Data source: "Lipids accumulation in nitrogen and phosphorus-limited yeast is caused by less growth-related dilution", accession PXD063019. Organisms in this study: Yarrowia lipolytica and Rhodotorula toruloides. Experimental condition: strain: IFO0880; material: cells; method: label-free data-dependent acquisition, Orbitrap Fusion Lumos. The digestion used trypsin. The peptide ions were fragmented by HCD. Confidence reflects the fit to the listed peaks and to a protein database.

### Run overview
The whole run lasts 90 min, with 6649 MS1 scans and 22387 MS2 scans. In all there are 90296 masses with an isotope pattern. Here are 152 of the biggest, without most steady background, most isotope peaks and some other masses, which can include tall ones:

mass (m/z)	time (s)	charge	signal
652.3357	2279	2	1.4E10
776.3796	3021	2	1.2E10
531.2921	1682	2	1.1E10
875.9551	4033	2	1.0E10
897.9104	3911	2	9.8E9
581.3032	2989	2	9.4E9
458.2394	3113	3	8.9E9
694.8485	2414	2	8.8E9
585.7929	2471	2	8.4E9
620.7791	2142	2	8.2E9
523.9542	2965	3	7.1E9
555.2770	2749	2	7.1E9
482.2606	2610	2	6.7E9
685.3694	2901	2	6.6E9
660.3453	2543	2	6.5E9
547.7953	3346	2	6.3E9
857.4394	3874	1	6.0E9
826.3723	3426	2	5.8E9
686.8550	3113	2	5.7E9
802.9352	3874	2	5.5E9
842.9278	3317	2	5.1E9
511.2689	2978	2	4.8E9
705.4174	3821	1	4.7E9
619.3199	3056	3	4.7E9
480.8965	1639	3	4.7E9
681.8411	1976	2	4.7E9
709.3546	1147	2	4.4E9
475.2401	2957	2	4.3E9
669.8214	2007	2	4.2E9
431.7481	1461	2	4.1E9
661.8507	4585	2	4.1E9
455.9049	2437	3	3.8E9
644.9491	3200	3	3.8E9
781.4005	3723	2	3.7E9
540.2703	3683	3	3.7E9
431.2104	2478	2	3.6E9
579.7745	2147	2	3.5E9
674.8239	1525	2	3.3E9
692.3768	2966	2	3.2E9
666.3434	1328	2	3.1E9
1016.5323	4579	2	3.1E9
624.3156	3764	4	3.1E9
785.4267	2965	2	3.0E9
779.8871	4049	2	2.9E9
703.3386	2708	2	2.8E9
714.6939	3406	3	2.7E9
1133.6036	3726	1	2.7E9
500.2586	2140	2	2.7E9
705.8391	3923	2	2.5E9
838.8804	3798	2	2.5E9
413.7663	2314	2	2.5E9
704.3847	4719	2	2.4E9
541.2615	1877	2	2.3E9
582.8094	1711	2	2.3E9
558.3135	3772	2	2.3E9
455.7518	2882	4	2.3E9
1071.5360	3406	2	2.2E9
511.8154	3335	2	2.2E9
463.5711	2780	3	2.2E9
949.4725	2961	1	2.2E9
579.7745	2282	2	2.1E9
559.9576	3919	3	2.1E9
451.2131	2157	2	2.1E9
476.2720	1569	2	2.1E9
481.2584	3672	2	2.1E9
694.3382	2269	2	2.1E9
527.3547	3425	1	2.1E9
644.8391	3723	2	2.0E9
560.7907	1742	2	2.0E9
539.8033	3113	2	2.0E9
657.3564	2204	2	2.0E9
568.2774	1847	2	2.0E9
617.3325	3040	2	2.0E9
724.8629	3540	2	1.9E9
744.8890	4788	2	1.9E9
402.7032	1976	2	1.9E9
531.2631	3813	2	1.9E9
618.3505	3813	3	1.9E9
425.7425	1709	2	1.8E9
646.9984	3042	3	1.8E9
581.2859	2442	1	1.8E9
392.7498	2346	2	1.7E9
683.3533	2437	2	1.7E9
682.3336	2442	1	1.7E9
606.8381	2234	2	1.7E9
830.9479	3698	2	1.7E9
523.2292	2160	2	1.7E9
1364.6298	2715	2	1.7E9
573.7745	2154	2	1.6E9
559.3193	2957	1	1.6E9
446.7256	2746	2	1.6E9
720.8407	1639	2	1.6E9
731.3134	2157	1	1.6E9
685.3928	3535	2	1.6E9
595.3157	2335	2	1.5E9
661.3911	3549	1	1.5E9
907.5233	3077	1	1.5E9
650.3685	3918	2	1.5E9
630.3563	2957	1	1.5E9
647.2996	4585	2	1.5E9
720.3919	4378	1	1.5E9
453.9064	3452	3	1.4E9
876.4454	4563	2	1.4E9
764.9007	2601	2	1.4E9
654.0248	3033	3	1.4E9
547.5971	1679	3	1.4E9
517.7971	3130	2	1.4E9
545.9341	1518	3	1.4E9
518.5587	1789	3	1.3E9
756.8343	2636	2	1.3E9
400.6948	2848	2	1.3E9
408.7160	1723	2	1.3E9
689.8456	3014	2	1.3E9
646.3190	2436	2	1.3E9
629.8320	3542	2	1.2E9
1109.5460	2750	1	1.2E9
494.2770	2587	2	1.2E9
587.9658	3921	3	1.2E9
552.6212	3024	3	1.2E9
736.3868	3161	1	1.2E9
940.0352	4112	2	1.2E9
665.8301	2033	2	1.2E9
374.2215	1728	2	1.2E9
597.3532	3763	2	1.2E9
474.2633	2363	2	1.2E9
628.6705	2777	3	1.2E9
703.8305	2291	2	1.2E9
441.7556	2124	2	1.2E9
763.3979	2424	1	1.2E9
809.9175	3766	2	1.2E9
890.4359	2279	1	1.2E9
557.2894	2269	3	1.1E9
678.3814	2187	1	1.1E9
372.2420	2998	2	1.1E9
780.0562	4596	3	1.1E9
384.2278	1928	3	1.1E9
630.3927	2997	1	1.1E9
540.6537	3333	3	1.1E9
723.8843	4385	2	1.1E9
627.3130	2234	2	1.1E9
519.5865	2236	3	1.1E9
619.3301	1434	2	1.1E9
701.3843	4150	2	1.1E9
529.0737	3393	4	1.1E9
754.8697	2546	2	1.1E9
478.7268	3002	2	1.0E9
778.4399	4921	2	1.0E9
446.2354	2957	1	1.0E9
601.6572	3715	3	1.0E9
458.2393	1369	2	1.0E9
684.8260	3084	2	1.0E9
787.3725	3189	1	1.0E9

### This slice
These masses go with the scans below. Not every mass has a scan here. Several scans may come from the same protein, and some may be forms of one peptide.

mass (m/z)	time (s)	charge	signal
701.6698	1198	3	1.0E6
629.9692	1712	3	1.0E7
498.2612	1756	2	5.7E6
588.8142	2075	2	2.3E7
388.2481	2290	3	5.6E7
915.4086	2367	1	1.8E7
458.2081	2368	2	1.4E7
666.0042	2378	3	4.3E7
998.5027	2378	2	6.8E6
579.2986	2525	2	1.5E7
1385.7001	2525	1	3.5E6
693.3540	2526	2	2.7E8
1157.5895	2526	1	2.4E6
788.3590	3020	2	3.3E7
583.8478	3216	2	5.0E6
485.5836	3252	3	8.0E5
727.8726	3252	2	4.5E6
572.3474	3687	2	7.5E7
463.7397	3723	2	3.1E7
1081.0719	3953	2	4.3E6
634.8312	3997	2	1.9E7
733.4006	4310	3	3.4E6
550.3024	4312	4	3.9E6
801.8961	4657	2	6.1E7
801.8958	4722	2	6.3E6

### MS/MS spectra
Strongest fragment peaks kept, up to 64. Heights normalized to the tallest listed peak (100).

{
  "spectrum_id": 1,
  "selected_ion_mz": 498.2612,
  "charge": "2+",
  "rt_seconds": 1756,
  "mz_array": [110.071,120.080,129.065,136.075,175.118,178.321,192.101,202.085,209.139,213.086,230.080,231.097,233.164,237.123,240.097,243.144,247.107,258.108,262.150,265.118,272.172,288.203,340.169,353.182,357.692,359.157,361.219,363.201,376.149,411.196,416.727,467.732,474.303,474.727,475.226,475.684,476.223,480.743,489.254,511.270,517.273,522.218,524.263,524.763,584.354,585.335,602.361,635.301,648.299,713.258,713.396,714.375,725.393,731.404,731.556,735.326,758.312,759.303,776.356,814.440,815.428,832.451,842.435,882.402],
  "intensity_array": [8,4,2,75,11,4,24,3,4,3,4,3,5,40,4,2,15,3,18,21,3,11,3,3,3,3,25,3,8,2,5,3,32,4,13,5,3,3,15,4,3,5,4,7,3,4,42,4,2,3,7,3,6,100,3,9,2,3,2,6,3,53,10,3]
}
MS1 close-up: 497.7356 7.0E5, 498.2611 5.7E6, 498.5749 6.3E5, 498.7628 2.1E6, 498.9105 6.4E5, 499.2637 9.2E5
Shortlist:
* YTQ[Deamidated]QLVSR, probability 0.99
Peak annotations: 175.12 -> y_1; 262.15 -> y_2; 361.22 -> y_3; 474.30 -> y_4; 602.36 -> y_5; 731.40 -> y_6; 832.45 -> y_7; 416.73 -> y_7^2+; 265.12 -> b_2; 522.22 -> b_4; 635.30 -> b_5; 584.35 -> y_5-18; 585.34 -> y_5-17; 713.40 -> y_6-18; 714.38 -> y_6-17; 357.69 -> y_6-17^2+; 814.44 -> y_7-18; 815.43 -> y_7-17; 247.11 -> b_2-18; 376.15 -> b_3-18; 237.12 -> a_2; 489.25 -> prec-18^2+; 213.09 -> internal TQ[Deamidated]-18; 231.10 -> internal TQ[Deamidated]; 258.11 -> internal Q[Deamidated]Q; 359.16 -> internal TQ[Deamidated]Q; 136.08 -> imm Y

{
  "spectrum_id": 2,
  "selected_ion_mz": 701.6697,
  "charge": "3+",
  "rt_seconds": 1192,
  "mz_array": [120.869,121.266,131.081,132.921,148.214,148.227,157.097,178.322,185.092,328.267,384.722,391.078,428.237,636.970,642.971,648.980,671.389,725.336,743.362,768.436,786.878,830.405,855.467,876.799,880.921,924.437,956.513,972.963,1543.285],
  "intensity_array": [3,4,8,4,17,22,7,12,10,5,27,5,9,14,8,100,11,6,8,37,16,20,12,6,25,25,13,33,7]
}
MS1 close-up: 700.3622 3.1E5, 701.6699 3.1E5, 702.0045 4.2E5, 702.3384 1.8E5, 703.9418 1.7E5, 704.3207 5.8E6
Shortlist:
* SAPSTSSANADSATSPPSSRPK, probability 0.90
Peak annotations: 671.39 -> y_6; 768.44 -> y_7; 384.72 -> y_7^2+; 855.47 -> y_8; 428.24 -> y_8^2+; 956.51 -> y_9; 743.36 -> y_15^2+; 786.88 -> y_16^2+; 830.41 -> y_17^2+; 880.92 -> y_18^2+; 924.44 -> y_19^2+; 972.96 -> y_20^2+; 648.98 -> y_20^3+; 131.08 -> a_2; 157.10 -> internal PS-28; 185.09 -> internal PS

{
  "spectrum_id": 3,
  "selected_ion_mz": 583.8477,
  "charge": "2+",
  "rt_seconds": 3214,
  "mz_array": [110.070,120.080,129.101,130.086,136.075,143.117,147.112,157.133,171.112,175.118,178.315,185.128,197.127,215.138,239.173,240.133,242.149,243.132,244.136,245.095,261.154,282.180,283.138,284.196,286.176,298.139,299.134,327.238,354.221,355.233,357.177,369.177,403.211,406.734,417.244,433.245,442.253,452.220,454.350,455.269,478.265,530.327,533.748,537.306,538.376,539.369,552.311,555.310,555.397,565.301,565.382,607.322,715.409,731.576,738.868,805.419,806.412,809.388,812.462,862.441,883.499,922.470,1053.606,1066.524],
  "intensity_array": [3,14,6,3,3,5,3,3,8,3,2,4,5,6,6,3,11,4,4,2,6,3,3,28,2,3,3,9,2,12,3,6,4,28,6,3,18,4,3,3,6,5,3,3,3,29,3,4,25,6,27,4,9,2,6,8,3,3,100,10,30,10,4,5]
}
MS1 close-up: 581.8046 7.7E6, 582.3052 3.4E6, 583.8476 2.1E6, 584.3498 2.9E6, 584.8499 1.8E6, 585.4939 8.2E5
Shortlist:
* LGIAPGQIGVGGK, probability 0.99
Peak annotations: 147.11 -> y_1; 261.15 -> y_3; 417.24 -> y_5; 530.33 -> y_6; 715.41 -> y_8; 812.46 -> y_9; 406.73 -> y_9^2+; 883.50 -> y_10; 442.25 -> y_10^2+; 1053.61 -> y_12; 171.11 -> b_2; 284.20 -> b_3; 355.23 -> b_4; 129.10 -> y_1-18; 130.09 -> y_1-17; 143.12 -> a_2; 327.24 -> a_4; 157.13 -> internal IA-28; 185.13 -> internal IA; 242.15 -> internal QI; 282.18 -> internal IAP; 283.14 -> internal PGQ; 552.31 -> internal PGQIGV

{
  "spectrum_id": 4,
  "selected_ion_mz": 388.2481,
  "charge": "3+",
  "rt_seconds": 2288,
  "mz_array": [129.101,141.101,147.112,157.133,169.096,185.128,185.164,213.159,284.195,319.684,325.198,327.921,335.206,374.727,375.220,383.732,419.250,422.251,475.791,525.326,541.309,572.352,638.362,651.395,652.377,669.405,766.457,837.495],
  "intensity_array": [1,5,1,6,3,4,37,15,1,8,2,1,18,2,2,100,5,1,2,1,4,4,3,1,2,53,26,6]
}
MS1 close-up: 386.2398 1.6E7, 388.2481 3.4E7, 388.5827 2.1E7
Shortlist:
* IVLAPPARPTK, probability 0.99
Peak annotations: 147.11 -> y_1; 572.35 -> y_5; 669.41 -> y_6; 335.21 -> y_6^2+; 766.46 -> y_7; 383.73 -> y_7^2+; 837.50 -> y_8; 419.25 -> y_8^2+; 475.79 -> y_9^2+; 525.33 -> y_10^2+; 213.16 -> b_2; 129.10 -> y_1-18; 651.40 -> y_6-18; 652.38 -> y_6-17; 374.73 -> y_7-18^2+; 375.22 -> y_7-17^2+; 185.16 -> a_2; 141.10 -> internal AP-28; 157.13 -> internal LA-28; 169.10 -> internal AP; 185.13 -> internal LA; 284.20 -> internal VLA; 325.20 -> internal PAR; 422.25 -> internal PPAR

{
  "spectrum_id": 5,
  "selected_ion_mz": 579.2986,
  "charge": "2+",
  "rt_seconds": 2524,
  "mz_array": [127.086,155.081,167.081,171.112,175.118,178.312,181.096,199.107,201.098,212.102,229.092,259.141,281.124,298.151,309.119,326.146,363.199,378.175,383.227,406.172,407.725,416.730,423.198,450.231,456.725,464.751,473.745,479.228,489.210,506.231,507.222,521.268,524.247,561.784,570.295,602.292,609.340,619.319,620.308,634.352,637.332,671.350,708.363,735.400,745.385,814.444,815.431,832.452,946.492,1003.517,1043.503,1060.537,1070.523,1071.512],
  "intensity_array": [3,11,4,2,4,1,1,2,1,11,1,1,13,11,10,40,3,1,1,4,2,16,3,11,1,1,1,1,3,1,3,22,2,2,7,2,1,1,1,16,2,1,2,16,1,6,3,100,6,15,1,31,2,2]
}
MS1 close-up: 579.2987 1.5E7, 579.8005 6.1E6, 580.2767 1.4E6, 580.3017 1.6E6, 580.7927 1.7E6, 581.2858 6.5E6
Shortlist:
* PGGNPTLASSTR, probability 0.99
Peak annotations: 175.12 -> y_1; 363.20 -> y_3; 450.23 -> y_4; 521.27 -> y_5; 634.35 -> y_6; 735.40 -> y_7; 832.45 -> y_8; 416.73 -> y_8^2+; 946.49 -> y_9; 1003.52 -> y_10; 1060.54 -> y_11; 155.08 -> b_2; 212.10 -> b_3; 326.15 -> b_4; 423.20 -> b_5; 524.25 -> b_6; 637.33 -> b_7; 708.36 -> b_8; 259.14 -> y_2-17; 814.44 -> y_8-18; 815.43 -> y_8-17; 407.73 -> y_8-18^2+; 464.75 -> y_9-18^2+; 1043.50 -> y_11-17; 309.12 -> b_4-17; 406.17 -> b_5-17; 506.23 -> b_6-18; 507.22 -> b_6-17; 619.32 -> b_7-18; 620.31 -> b_7-17; 127.09 -> a_2; 298.15 -> a_4; 609.34 -> a_7; 570.30 -> prec-18^2+; 171.11 -> internal PT-28; 181.10 -> internal PT-18; 199.11 -> internal PT; 229.09 -> internal GGN; 383.23 -> internal PTLA

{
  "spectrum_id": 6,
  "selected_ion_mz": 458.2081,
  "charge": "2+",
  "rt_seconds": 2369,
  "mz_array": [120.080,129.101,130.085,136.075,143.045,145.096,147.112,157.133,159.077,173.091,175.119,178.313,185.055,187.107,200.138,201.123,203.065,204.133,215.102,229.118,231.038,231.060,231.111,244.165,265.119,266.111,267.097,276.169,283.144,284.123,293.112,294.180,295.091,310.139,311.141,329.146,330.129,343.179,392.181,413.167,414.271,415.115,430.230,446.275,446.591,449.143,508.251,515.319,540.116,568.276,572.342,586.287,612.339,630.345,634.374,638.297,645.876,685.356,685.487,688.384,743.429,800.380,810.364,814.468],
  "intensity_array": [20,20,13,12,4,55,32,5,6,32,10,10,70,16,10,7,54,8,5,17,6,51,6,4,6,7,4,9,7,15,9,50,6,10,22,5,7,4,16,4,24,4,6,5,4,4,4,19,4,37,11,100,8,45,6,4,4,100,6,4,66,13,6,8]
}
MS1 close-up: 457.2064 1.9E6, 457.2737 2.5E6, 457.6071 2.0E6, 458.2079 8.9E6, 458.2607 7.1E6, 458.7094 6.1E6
Shortlist:
* DDVEYFK, probability 0.95
Peak annotations: 147.11 -> y_1; 294.18 -> y_2; 586.29 -> y_4; 685.36 -> y_5; 343.18 -> y_5^2+; 800.38 -> y_6; 231.06 -> b_2; 330.13 -> b_3; 129.10 -> y_1-18; 130.09 -> y_1-17; 276.17 -> y_2-18; 568.28 -> y_4-18; 392.18 -> y_6-17^2+; 203.07 -> a_2; 187.11 -> internal DV-28; 201.12 -> internal VE-28; 215.10 -> internal DV; 229.12 -> internal VE; 265.12 -> internal EY-28; 283.14 -> internal YF-28; 293.11 -> internal EY; 311.14 -> internal YF; 120.08 -> imm F; 136.08 -> imm Y

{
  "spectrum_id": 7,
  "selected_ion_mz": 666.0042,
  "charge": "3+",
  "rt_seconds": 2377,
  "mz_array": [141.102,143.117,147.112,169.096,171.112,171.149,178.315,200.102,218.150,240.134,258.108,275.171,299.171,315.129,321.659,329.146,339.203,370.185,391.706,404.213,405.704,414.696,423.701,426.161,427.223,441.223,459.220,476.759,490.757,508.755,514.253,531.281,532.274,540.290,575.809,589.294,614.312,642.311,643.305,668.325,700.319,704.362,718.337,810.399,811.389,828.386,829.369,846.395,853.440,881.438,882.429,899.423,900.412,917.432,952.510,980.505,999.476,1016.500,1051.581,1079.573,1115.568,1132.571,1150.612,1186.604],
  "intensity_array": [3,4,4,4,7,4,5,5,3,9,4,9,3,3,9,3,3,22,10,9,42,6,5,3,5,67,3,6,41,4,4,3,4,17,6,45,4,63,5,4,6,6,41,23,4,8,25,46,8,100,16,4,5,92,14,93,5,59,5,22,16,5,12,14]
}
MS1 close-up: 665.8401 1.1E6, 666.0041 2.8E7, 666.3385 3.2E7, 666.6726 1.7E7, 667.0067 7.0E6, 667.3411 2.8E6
Shortlist:
* RGWGGQPAAVVAQEGQEGAK, probability 0.99
Peak annotations: 147.11 -> y_1; 218.15 -> y_2; 275.17 -> y_3; 404.21 -> y_4; 532.27 -> y_5; 589.29 -> y_6; 718.34 -> y_7; 846.40 -> y_8; 423.70 -> y_8^2+; 917.43 -> y_9; 459.22 -> y_9^2+; 1016.50 -> y_10; 508.76 -> y_10^2+; 1115.57 -> y_11; 1186.60 -> y_12; 514.25 -> b_5; 642.31 -> b_6; 321.66 -> b_6^2+; 370.19 -> b_7^2+; 810.40 -> b_8; 405.70 -> b_8^2+; 881.44 -> b_9; 441.22 -> b_9^2+; 980.51 -> b_10; 490.76 -> b_10^2+; 1079.57 -> b_11; 540.29 -> b_11^2+; 1150.61 -> b_12; 575.81 -> b_12^2+; 704.36 -> b_14^2+; 828.39 -> y_8-18; 829.37 -> y_8-17; 414.70 -> y_8-18^2+; 899.42 -> y_9-18; 900.41 -> y_9-17; 999.48 -> y_10-17; 531.28 -> b_11-18^2+; 614.31 -> a_6; 853.44 -> a_9; 952.51 -> a_10; 1051.58 -> a_11; 141.10 -> internal PA-28; 143.12 -> internal AV-28; 169.10 -> internal PA; 171.11 -> internal AV; 200.10 -> internal AQ; 240.13 -> internal PAA; 258.11 -> internal QE; 299.17 -> internal VAQ; 315.13 -> internal QEG; 329.15 -> internal AQE; 339.20 -> internal PAAV

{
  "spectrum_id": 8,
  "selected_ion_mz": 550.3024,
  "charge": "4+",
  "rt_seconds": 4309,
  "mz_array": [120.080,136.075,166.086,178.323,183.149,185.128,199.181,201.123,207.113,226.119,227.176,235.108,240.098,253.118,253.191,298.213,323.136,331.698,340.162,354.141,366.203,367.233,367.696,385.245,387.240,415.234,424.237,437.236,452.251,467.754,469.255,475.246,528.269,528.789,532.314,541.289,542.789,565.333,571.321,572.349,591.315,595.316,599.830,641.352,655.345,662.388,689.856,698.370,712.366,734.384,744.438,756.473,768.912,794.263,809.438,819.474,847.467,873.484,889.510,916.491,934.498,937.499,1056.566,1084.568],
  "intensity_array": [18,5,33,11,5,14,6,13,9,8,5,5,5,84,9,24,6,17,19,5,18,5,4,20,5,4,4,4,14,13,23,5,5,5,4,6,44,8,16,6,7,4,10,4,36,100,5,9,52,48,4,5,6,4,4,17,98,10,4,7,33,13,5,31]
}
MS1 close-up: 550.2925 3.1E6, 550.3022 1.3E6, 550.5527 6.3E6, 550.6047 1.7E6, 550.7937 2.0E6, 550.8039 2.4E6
Shortlist:
* SFHRPALQFPQNIPIGFTK, probability 0.99
Peak annotations: 452.25 -> y_4; 565.33 -> y_5; 662.39 -> y_6; 331.70 -> y_6^2+; 889.51 -> y_8; 235.11 -> b_2; 528.27 -> b_4; 809.44 -> b_7; 937.50 -> b_8; 469.26 -> b_8^2+; 1084.57 -> b_9; 542.79 -> b_9^2+; 591.32 -> b_10^2+; 655.35 -> b_11^2+; 437.24 -> b_11^3+; 712.37 -> b_12^2+; 475.25 -> b_12^3+; 768.91 -> b_13^2+; 207.11 -> a_2; 340.16 -> internal PQN; 415.23 -> internal PIGF; 120.08 -> imm F

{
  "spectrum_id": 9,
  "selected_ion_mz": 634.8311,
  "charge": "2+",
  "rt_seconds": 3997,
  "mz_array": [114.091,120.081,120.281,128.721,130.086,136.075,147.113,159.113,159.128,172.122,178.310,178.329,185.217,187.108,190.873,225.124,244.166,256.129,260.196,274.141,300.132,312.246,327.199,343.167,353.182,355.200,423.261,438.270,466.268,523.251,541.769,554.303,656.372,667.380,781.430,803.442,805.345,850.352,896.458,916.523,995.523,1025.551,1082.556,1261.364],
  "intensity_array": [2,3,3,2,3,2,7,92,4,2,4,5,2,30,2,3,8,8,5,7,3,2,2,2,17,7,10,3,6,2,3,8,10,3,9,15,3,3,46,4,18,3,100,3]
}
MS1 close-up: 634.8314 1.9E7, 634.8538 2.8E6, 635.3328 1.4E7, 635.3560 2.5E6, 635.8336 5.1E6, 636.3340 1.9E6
Shortlist:
* SVSVDNLMYIK, probability 0.99
Peak annotations: 147.11 -> y_1; 260.20 -> y_2; 423.26 -> y_3; 554.30 -> y_4; 667.38 -> y_5; 781.43 -> y_6; 896.46 -> y_7; 995.52 -> y_8; 1082.56 -> y_9; 187.11 -> b_2; 274.14 -> b_3; 130.09 -> y_1-17; 256.13 -> b_3-18; 355.20 -> b_4-18; 159.11 -> a_2; 136.08 -> imm Y

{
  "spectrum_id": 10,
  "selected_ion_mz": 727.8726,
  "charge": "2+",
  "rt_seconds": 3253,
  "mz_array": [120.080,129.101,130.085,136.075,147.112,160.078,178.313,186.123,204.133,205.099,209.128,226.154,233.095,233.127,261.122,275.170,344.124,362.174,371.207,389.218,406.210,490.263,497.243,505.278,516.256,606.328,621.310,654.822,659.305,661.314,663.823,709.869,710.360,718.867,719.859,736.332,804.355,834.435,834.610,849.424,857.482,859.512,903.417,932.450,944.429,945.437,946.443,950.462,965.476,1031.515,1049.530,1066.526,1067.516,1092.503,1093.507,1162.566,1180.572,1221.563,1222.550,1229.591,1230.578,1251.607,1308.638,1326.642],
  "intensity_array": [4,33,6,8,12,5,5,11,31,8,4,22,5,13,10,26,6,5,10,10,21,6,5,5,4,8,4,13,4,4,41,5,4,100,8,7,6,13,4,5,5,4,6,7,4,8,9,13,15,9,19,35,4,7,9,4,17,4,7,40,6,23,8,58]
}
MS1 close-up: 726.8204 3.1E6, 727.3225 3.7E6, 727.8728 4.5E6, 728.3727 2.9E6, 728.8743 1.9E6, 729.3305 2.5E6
Shortlist:
* KPYTMDLTVMAGK, probability 0.99
Peak annotations: 147.11 -> y_1; 204.13 -> y_2; 275.17 -> y_3; 406.21 -> y_4; 505.28 -> y_5; 606.33 -> y_6; 834.44 -> y_8; 965.48 -> y_9; 1066.53 -> y_10; 1229.59 -> y_11; 1326.64 -> y_12; 663.82 -> y_12^2+; 226.15 -> b_2; 389.22 -> b_3; 490.26 -> b_4; 621.31 -> b_5; 736.33 -> b_6; 849.42 -> b_7; 950.46 -> b_8; 1049.53 -> b_9; 1180.57 -> b_10; 1251.61 -> b_11; 1308.64 -> b_12; 654.82 -> b_12^2+; 129.10 -> y_1-18; 130.09 -> y_1-17; 186.12 -> y_2-18; 209.13 -> b_2-17; 371.21 -> b_3-18; 932.45 -> b_8-18; 1031.52 -> b_9-18; 516.26 -> b_9-18^2+; 1162.57 -> b_10-18; 718.87 -> prec-18^2+; 205.10 -> internal TM-28; 233.10 -> internal TM; 233.13 -> internal PY-28; 261.12 -> internal PY; 136.08 -> imm Y

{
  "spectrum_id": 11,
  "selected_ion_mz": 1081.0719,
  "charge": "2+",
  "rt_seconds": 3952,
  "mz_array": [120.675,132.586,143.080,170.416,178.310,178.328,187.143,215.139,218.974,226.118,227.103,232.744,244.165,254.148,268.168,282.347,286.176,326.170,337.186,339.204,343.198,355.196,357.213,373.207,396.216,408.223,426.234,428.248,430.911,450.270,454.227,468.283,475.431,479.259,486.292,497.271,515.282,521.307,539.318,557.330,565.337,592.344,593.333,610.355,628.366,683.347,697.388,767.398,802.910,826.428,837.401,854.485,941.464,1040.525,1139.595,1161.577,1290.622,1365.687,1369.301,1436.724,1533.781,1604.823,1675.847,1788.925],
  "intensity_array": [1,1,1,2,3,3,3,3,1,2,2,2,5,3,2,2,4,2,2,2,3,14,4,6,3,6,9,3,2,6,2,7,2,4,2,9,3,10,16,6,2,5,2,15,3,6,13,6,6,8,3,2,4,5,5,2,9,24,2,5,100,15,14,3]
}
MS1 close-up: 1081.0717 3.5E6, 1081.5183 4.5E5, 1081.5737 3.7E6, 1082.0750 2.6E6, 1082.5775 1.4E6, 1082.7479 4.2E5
Shortlist:
* TLASIAAPAPEVVDEPQ[Deamidated]VQPK, probability 0.70
* TLASIAAPAPEVVDEPQVQ[Deamidated]PK, probability 0.25
The doubt is over which residue is modified.
Peak annotations (best match): 244.17 -> y_2; 697.39 -> y_6; 826.43 -> y_7; 941.46 -> y_8; 1040.53 -> y_9; 1139.60 -> y_10; 1365.69 -> y_12; 683.35 -> y_12^2+; 1436.72 -> y_13; 1533.78 -> y_14; 767.40 -> y_14^2+; 1604.82 -> y_15; 802.91 -> y_15^2+; 1675.85 -> y_16; 1788.93 -> y_17; 215.14 -> b_2; 286.18 -> b_3; 373.21 -> b_4; 486.29 -> b_5; 557.33 -> b_6; 628.37 -> b_7; 268.17 -> b_3-18; 355.20 -> b_4-18; 468.28 -> b_5-18; 539.32 -> b_6-18; 610.36 -> b_7-18; 187.14 -> a_2; 143.08 -> internal AA; 226.12 -> internal QP; 227.10 -> internal PE; 326.17 -> internal PEV; 337.19 -> internal APAP; 343.20 -> internal ASIA; 454.23 -> internal PQ[Deamidated]VQ

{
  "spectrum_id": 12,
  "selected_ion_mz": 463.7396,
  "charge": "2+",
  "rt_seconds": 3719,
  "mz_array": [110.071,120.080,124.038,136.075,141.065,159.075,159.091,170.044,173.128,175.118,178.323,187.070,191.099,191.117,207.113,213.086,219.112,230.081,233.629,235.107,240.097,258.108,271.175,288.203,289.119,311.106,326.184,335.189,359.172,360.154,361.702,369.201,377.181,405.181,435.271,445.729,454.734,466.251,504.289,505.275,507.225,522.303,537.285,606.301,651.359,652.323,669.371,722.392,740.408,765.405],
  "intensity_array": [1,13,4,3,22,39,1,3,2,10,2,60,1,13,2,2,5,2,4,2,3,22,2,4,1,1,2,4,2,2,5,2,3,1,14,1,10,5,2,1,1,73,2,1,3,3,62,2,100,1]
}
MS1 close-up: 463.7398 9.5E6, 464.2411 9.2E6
Shortlist:
* GEAFSFLR, probability 0.99
Peak annotations: 175.12 -> y_1; 288.20 -> y_2; 435.27 -> y_3; 522.30 -> y_4; 669.37 -> y_5; 335.19 -> y_5^2+; 740.41 -> y_6; 187.07 -> b_2; 258.11 -> b_3; 405.18 -> b_4; 271.18 -> y_2-17; 504.29 -> y_4-18; 505.28 -> y_4-17; 651.36 -> y_5-18; 326.18 -> y_5-18^2+; 722.39 -> y_6-18; 361.70 -> y_6-18^2+; 240.10 -> b_3-18; 159.08 -> a_2; 377.18 -> a_4; 454.73 -> prec-18^2+; 191.12 -> internal AF-28; 207.11 -> internal FS-28; 219.11 -> internal AF; 235.11 -> internal FS; 120.08 -> imm F

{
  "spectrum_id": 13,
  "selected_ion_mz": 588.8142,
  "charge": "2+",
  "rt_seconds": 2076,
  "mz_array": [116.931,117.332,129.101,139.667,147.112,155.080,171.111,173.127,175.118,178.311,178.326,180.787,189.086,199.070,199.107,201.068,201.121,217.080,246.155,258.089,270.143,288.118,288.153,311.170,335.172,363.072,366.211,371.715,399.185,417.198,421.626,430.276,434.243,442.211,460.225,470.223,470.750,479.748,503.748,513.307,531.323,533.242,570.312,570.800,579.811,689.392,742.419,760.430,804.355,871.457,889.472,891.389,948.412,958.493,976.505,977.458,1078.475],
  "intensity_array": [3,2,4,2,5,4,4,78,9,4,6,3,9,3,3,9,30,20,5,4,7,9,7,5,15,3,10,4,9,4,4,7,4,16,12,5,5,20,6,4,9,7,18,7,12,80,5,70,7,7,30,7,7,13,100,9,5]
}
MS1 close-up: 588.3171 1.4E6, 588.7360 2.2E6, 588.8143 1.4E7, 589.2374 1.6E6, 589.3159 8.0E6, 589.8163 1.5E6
Shortlist:
* SLSEATGTAIAR, probability 0.99
Peak annotations: 175.12 -> y_1; 246.16 -> y_2; 430.28 -> y_4; 531.32 -> y_5; 689.39 -> y_7; 760.43 -> y_8; 889.47 -> y_9; 976.51 -> y_10; 201.12 -> b_2; 288.15 -> b_3; 417.20 -> b_4; 513.31 -> y_5-18; 742.42 -> y_8-18; 371.72 -> y_8-18^2+; 871.46 -> y_9-18; 958.49 -> y_10-18; 479.75 -> y_10-18^2+; 270.14 -> b_3-18; 399.19 -> b_4-18; 470.22 -> b_5-18; 173.13 -> a_2; 579.81 -> prec-18^2+; 189.09 -> internal SE-28; 199.07 -> internal SE-18; 217.08 -> internal SE; 288.12 -> internal SEA

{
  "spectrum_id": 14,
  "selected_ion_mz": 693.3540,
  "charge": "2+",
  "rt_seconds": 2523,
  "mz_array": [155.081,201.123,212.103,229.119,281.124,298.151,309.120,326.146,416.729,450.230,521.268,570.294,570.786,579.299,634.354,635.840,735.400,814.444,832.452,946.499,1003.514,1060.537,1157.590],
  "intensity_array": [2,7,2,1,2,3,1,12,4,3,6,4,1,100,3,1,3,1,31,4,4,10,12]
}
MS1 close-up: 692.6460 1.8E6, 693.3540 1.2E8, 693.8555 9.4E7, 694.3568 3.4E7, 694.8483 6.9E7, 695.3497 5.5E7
Against scan 5, the neutral mass is about 228.11 Da heavier. The two peak together, so the shorter may have broken off the longer in the ion source. The peaks in common include that scan's y_5, y_6, y_7, y_8, y_8^2+, y_9, y_10 and y_11.
Shortlist:
* DLPGGNPTLASSTR, probability 0.99
Peak annotations: 450.23 -> y_4; 521.27 -> y_5; 634.35 -> y_6; 735.40 -> y_7; 832.45 -> y_8; 416.73 -> y_8^2+; 946.50 -> y_9; 1003.51 -> y_10; 1060.54 -> y_11; 1157.59 -> y_12; 579.30 -> y_12^2+; 635.84 -> y_13^2+; 229.12 -> b_2; 814.44 -> y_8-18; 570.29 -> y_12-18^2+; 570.79 -> y_12-17^2+; 201.12 -> a_2; 155.08 -> internal PG; 212.10 -> internal NP; 326.15 -> internal PGGN

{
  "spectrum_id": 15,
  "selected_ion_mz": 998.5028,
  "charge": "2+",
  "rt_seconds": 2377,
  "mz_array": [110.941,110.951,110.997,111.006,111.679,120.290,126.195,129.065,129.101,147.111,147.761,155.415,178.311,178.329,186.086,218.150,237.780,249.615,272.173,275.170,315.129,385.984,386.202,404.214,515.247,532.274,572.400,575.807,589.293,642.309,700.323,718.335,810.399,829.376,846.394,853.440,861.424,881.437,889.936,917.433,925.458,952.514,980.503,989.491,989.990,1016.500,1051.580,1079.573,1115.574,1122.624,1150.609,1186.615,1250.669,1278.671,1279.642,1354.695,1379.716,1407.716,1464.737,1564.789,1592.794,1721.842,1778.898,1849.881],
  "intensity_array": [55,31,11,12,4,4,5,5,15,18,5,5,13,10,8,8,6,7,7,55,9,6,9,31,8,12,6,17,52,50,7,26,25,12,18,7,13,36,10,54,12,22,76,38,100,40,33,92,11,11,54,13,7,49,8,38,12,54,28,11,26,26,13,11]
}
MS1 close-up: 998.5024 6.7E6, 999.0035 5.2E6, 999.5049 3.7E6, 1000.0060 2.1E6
The same neutral mass as scan 7, at another charge and at about the same time. Shared peaks include scan 7's y_5, y_6, y_7, y_8, y_9, y_10, y_11 and y_12.
Shortlist:
* RGWGGQPAAVVAQEGQEGAK, probability 0.99
Peak annotations: 147.11 -> y_1; 218.15 -> y_2; 275.17 -> y_3; 404.21 -> y_4; 532.27 -> y_5; 589.29 -> y_6; 718.34 -> y_7; 846.39 -> y_8; 917.43 -> y_9; 1016.50 -> y_10; 1115.57 -> y_11; 1186.62 -> y_12; 1354.70 -> y_14; 642.31 -> b_6; 810.40 -> b_8; 881.44 -> b_9; 980.50 -> b_10; 1079.57 -> b_11; 1150.61 -> b_12; 575.81 -> b_12^2+; 1278.67 -> b_13; 1407.72 -> b_14; 1464.74 -> b_15; 1592.79 -> b_16; 1721.84 -> b_17; 861.42 -> b_17^2+; 889.94 -> b_18^2+; 1849.88 -> b_19; 925.46 -> b_19^2+; 129.10 -> y_1-18; 386.20 -> y_4-18; 515.25 -> y_5-17; 700.32 -> y_7-18; 829.38 -> y_8-17; 853.44 -> a_9; 952.51 -> a_10; 1051.58 -> a_11; 1122.62 -> a_12; 1250.67 -> a_13; 1379.72 -> a_14; 1564.79 -> a_16; 989.49 -> prec-18^2+; 989.99 -> prec-17^2+; 129.07 -> internal GA; 186.09 -> internal GQ; 315.13 -> internal QEG

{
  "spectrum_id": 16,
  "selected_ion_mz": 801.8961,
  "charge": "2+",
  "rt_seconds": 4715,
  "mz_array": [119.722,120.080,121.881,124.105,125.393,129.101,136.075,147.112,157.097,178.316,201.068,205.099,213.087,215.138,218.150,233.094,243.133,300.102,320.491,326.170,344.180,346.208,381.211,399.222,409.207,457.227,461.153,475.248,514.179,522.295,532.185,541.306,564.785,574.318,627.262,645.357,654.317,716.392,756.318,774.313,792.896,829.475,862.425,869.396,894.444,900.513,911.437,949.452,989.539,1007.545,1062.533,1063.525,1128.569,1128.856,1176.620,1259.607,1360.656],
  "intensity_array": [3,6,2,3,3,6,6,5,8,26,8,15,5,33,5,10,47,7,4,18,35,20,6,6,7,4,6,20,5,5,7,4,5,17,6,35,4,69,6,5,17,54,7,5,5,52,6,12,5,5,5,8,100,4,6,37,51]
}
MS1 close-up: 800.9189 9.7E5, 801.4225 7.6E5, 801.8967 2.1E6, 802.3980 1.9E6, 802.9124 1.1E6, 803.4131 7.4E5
Shortlist:
* LETMC[Nethylmaleimide]ALAAVEGAAK, probability 0.99
Peak annotations: 147.11 -> y_1; 218.15 -> y_2; 346.21 -> y_4; 475.25 -> y_5; 574.32 -> y_6; 645.36 -> y_7; 716.39 -> y_8; 829.48 -> y_9; 900.51 -> y_10; 1128.57 -> y_11; 564.79 -> y_11^2+; 1259.61 -> y_12; 1360.66 -> y_13; 243.13 -> b_2; 344.18 -> b_3; 774.31 -> b_6; 129.10 -> y_1-18; 326.17 -> b_3-18; 215.14 -> a_2; 792.90 -> prec-18^2+; 205.10 -> internal TM-28; 233.09 -> internal TM; 300.10 -> internal C[Nethylmaleimide]A; 461.15 -> internal TMC[Nethylmaleimide]; 532.19 -> internal TMC[Nethylmaleimide]A

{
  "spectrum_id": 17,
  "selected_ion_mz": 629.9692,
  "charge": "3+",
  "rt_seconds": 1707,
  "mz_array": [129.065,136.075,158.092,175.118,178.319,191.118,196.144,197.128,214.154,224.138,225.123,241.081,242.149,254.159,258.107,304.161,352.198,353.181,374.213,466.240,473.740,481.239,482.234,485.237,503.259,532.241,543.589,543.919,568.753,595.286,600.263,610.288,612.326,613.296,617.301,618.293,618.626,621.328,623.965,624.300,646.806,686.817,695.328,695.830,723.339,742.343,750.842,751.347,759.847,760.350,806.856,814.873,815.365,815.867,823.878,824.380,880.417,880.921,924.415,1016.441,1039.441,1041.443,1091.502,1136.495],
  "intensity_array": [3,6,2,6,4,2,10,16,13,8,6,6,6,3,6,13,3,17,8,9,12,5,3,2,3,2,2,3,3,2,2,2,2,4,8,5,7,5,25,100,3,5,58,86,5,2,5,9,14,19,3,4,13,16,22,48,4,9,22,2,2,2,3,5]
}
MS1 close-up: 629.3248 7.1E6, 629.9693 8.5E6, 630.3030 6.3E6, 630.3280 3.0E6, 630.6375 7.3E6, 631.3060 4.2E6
Shortlist:
* QLQEPRPDGSYNEAQR, probability 0.99
Peak annotations: 175.12 -> y_1; 374.21 -> y_3; 503.26 -> y_4; 617.30 -> y_5; 924.42 -> y_8; 1039.44 -> y_9; 1136.50 -> y_10; 568.75 -> y_10^2+; 646.81 -> y_11^2+; 695.33 -> y_12^2+; 759.85 -> y_13^2+; 823.88 -> y_14^2+; 880.42 -> y_15^2+; 242.15 -> b_2; 158.09 -> y_1-17; 600.26 -> y_5-17; 686.82 -> y_12-17^2+; 750.84 -> y_13-18^2+; 751.35 -> y_13-17^2+; 814.87 -> y_14-18^2+; 815.37 -> y_14-17^2+; 224.14 -> b_2-18; 225.12 -> b_2-17; 352.20 -> b_3-18; 353.18 -> b_3-17; 481.24 -> b_4-18; 473.74 -> b_8-18^2+; 1091.50 -> b_10-17; 214.15 -> a_2; 623.97 -> prec-18^3+; 624.30 -> prec-17^3+; 254.16 -> internal PR; 258.11 -> internal QE; 466.24 -> internal PRPD; 136.08 -> imm Y; 695.83 -> y_12^2+ iso1; 760.35 -> y_13^2+ iso1; 815.87 -> y_14-17^2+ iso1

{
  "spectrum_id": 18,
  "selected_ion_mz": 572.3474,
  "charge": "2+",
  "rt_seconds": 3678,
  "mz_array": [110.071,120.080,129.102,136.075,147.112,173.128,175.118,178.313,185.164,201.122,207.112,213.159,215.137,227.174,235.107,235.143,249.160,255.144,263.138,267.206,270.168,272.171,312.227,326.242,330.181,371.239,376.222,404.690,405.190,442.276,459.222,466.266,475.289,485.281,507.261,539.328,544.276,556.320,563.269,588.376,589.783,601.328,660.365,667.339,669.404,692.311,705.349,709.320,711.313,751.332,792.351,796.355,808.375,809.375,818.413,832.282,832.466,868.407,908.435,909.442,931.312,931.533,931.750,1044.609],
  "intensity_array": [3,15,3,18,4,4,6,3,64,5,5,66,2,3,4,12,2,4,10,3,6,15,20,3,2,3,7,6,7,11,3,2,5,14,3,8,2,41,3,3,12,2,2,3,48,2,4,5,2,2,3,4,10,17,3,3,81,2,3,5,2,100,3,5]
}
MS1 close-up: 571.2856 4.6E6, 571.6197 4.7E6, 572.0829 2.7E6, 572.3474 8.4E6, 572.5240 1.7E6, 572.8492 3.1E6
Shortlist:
* VIVYLANVPR, probability 0.99
Peak annotations: 175.12 -> y_1; 272.17 -> y_2; 371.24 -> y_3; 485.28 -> y_4; 556.32 -> y_5; 669.40 -> y_6; 832.47 -> y_7; 931.53 -> y_8; 466.27 -> y_8^2+; 1044.61 -> y_9; 213.16 -> b_2; 312.23 -> b_3; 475.29 -> b_4; 588.38 -> b_5; 255.14 -> y_2-17; 185.16 -> a_2; 235.14 -> internal VY-28; 263.14 -> internal VY; 376.22 -> internal IVY; 136.08 -> imm Y

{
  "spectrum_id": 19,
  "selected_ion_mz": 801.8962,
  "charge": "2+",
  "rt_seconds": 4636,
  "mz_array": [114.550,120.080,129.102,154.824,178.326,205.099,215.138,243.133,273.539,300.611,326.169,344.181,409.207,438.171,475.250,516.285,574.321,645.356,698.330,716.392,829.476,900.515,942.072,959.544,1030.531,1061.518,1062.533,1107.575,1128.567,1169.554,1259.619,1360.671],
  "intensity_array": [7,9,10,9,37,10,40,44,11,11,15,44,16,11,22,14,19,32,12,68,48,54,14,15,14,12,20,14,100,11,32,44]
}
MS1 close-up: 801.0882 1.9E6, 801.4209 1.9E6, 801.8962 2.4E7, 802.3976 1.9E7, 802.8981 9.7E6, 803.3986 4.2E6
The same precursor as scan 16. Shared peaks include that scan's y_6, y_7, y_8, y_9, y_10, y_11, y_12 and y_13.
Shortlist:
* LETMC[Nethylmaleimide]ALAAVEGAAK, probability 0.99
Peak annotations: 475.25 -> y_5; 574.32 -> y_6; 645.36 -> y_7; 716.39 -> y_8; 829.48 -> y_9; 900.52 -> y_10; 1128.57 -> y_11; 1259.62 -> y_12; 1360.67 -> y_13; 243.13 -> b_2; 344.18 -> b_3; 129.10 -> y_1-18; 326.17 -> b_3-18; 215.14 -> a_2

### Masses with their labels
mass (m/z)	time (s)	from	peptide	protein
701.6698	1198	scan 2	SAPSTSSANADSATSPPSSRPK	BY PROTMAP: gi|342320593|gb|EGU12533.1| Ribosome biogenesis protein tsr1 [Rhodotorula glutinis ATCC 204091] (A0A0K3CM15)
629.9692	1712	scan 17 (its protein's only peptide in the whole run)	QLQEPRPDGSYNEAQR	BY PROTMAP: gi|472581425|gb|EMS19164.1| COBW domain containing protein 2 [Rhodosporidium toruloides NP11] gi|647395387|emb|CDR36760.1| RHTO0S02e06502g1_1 [Rhodosporidium toruloides] (A0A0K3CN17) (rests on one peptide)
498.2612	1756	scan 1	YTQ[Deamidated]QLVSR	Eukaryotic translation initiation factor 3 subunit H (A0A0K3C769)
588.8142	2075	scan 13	SLSEATGTAIAR	Eukaryotic translation initiation factor 3 subunit H (A0A0K3C769)
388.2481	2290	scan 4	IVLAPPARPTK	BY PROTMAP: gi|342320593|gb|EGU12533.1| Ribosome biogenesis protein tsr1 [Rhodotorula glutinis ATCC 204091] (A0A0K3CM15)
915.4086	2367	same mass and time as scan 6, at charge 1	DDVEYFK	BY PROTMAP: gi|342320593|gb|EGU12533.1| Ribosome biogenesis protein tsr1 [Rhodotorula glutinis ATCC 204091] (A0A0K3CM15)
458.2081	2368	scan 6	DDVEYFK	BY PROTMAP: gi|342320593|gb|EGU12533.1| Ribosome biogenesis protein tsr1 [Rhodotorula glutinis ATCC 204091] (A0A0K3CM15)
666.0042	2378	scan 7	RGWGGQPAAVVAQEGQEGAK	BY PROTMAP: gi|342320593|gb|EGU12533.1| Ribosome biogenesis protein tsr1 [Rhodotorula glutinis ATCC 204091] (A0A0K3CM15)
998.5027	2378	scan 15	RGWGGQPAAVVAQEGQEGAK	BY PROTMAP: gi|342320593|gb|EGU12533.1| Ribosome biogenesis protein tsr1 [Rhodotorula glutinis ATCC 204091] (A0A0K3CM15)
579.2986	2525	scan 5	PGGNPTLASSTR	BY PROTMAP: gi|342320593|gb|EGU12533.1| Ribosome biogenesis protein tsr1 [Rhodotorula glutinis ATCC 204091] (A0A0K3CM15)
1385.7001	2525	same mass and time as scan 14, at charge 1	DLPGGNPTLASSTR	BY PROTMAP: gi|342320593|gb|EGU12533.1| Ribosome biogenesis protein tsr1 [Rhodotorula glutinis ATCC 204091] (A0A0K3CM15)
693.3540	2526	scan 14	DLPGGNPTLASSTR	BY PROTMAP: gi|342320593|gb|EGU12533.1| Ribosome biogenesis protein tsr1 [Rhodotorula glutinis ATCC 204091] (A0A0K3CM15)
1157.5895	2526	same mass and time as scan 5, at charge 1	PGGNPTLASSTR	BY PROTMAP: gi|342320593|gb|EGU12533.1| Ribosome biogenesis protein tsr1 [Rhodotorula glutinis ATCC 204091] (A0A0K3CM15)
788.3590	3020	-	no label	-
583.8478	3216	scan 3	LGIAPGQIGVGGK	Atypical/TAF1 protein kinase (A0A0K3C6A7)
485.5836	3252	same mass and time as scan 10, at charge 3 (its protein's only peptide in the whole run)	KPYTMDLTVMAGK	BY PROTMAP: gi|342320637|gb|EGU12576.1| Small nuclear ribonucleoprotein polypeptide A [Rhodotorula glutinis ATCC 204091] (A0A0K3C3V3) (rests on one peptide)
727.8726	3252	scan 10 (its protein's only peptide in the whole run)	KPYTMDLTVMAGK	BY PROTMAP: gi|342320637|gb|EGU12576.1| Small nuclear ribonucleoprotein polypeptide A [Rhodotorula glutinis ATCC 204091] (A0A0K3C3V3) (rests on one peptide)
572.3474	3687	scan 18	VIVYLANVPR	BY PROTMAP: gi|342320593|gb|EGU12533.1| Ribosome biogenesis protein tsr1 [Rhodotorula glutinis ATCC 204091] (A0A0K3CM15)
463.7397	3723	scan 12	GEAFSFLR	Atypical/TAF1 protein kinase (A0A0K3C6A7)
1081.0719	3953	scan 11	TLASIAAPAPEVVDEPQ[Deamidated]VQPK (site uncertain)	Eukaryotic translation initiation factor 3 subunit H (A0A0K3C769)
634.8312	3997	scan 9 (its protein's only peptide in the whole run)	SVSVDNLMYIK	XAP5, circadian clock regulator-domain containing protein (A0A2T0A5N5) (rests on one peptide)
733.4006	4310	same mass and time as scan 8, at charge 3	SFHRPALQFPQNIPIGFTK	Atypical/TAF1 protein kinase (A0A0K3C6A7)
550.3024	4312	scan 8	SFHRPALQFPQNIPIGFTK	Atypical/TAF1 protein kinase (A0A0K3C6A7)
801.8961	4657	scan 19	LETMC[Nethylmaleimide]ALAAVEGAAK	Eukaryotic translation initiation factor 3 subunit H (A0A0K3C769)
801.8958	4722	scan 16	LETMC[Nethylmaleimide]ALAAVEGAAK	Eukaryotic translation initiation factor 3 subunit H (A0A0K3C769)

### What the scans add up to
- Scans 1, 11, 13, 16 and 19: 4 peptides of Eukaryotic translation initiation factor 3 subunit H (FGENESH: predicted gene_1.383, A0A0K3C769). These scans cover residues 6-26, 131-138 and 401-427 of its 445 residues.
- Scans 2, 4, 5, 6, 7, 14, 15 and 18: 7 peptides of BY PROTMAP: gi|342320593|gb|EGU12533.1| Ribosome biogenesis protein tsr1 [Rhodotorula glutinis ATCC 204091] (FGENESH: predicted gene_12.9, A0A0K3CM15). These scans cover residues 638-651, 792-802, 1010-1019, 1192-1198, 1621-1640 and 1763-1784 of its 1957 residues.
- Scans 3, 8 and 12: 3 peptides of Atypical/TAF1 protein kinase (FGENESH: predicted gene_1.38, A0A0K3C6A7). These scans cover residues 454-472, 794-801 and 1014-1026 of its 1147 residues.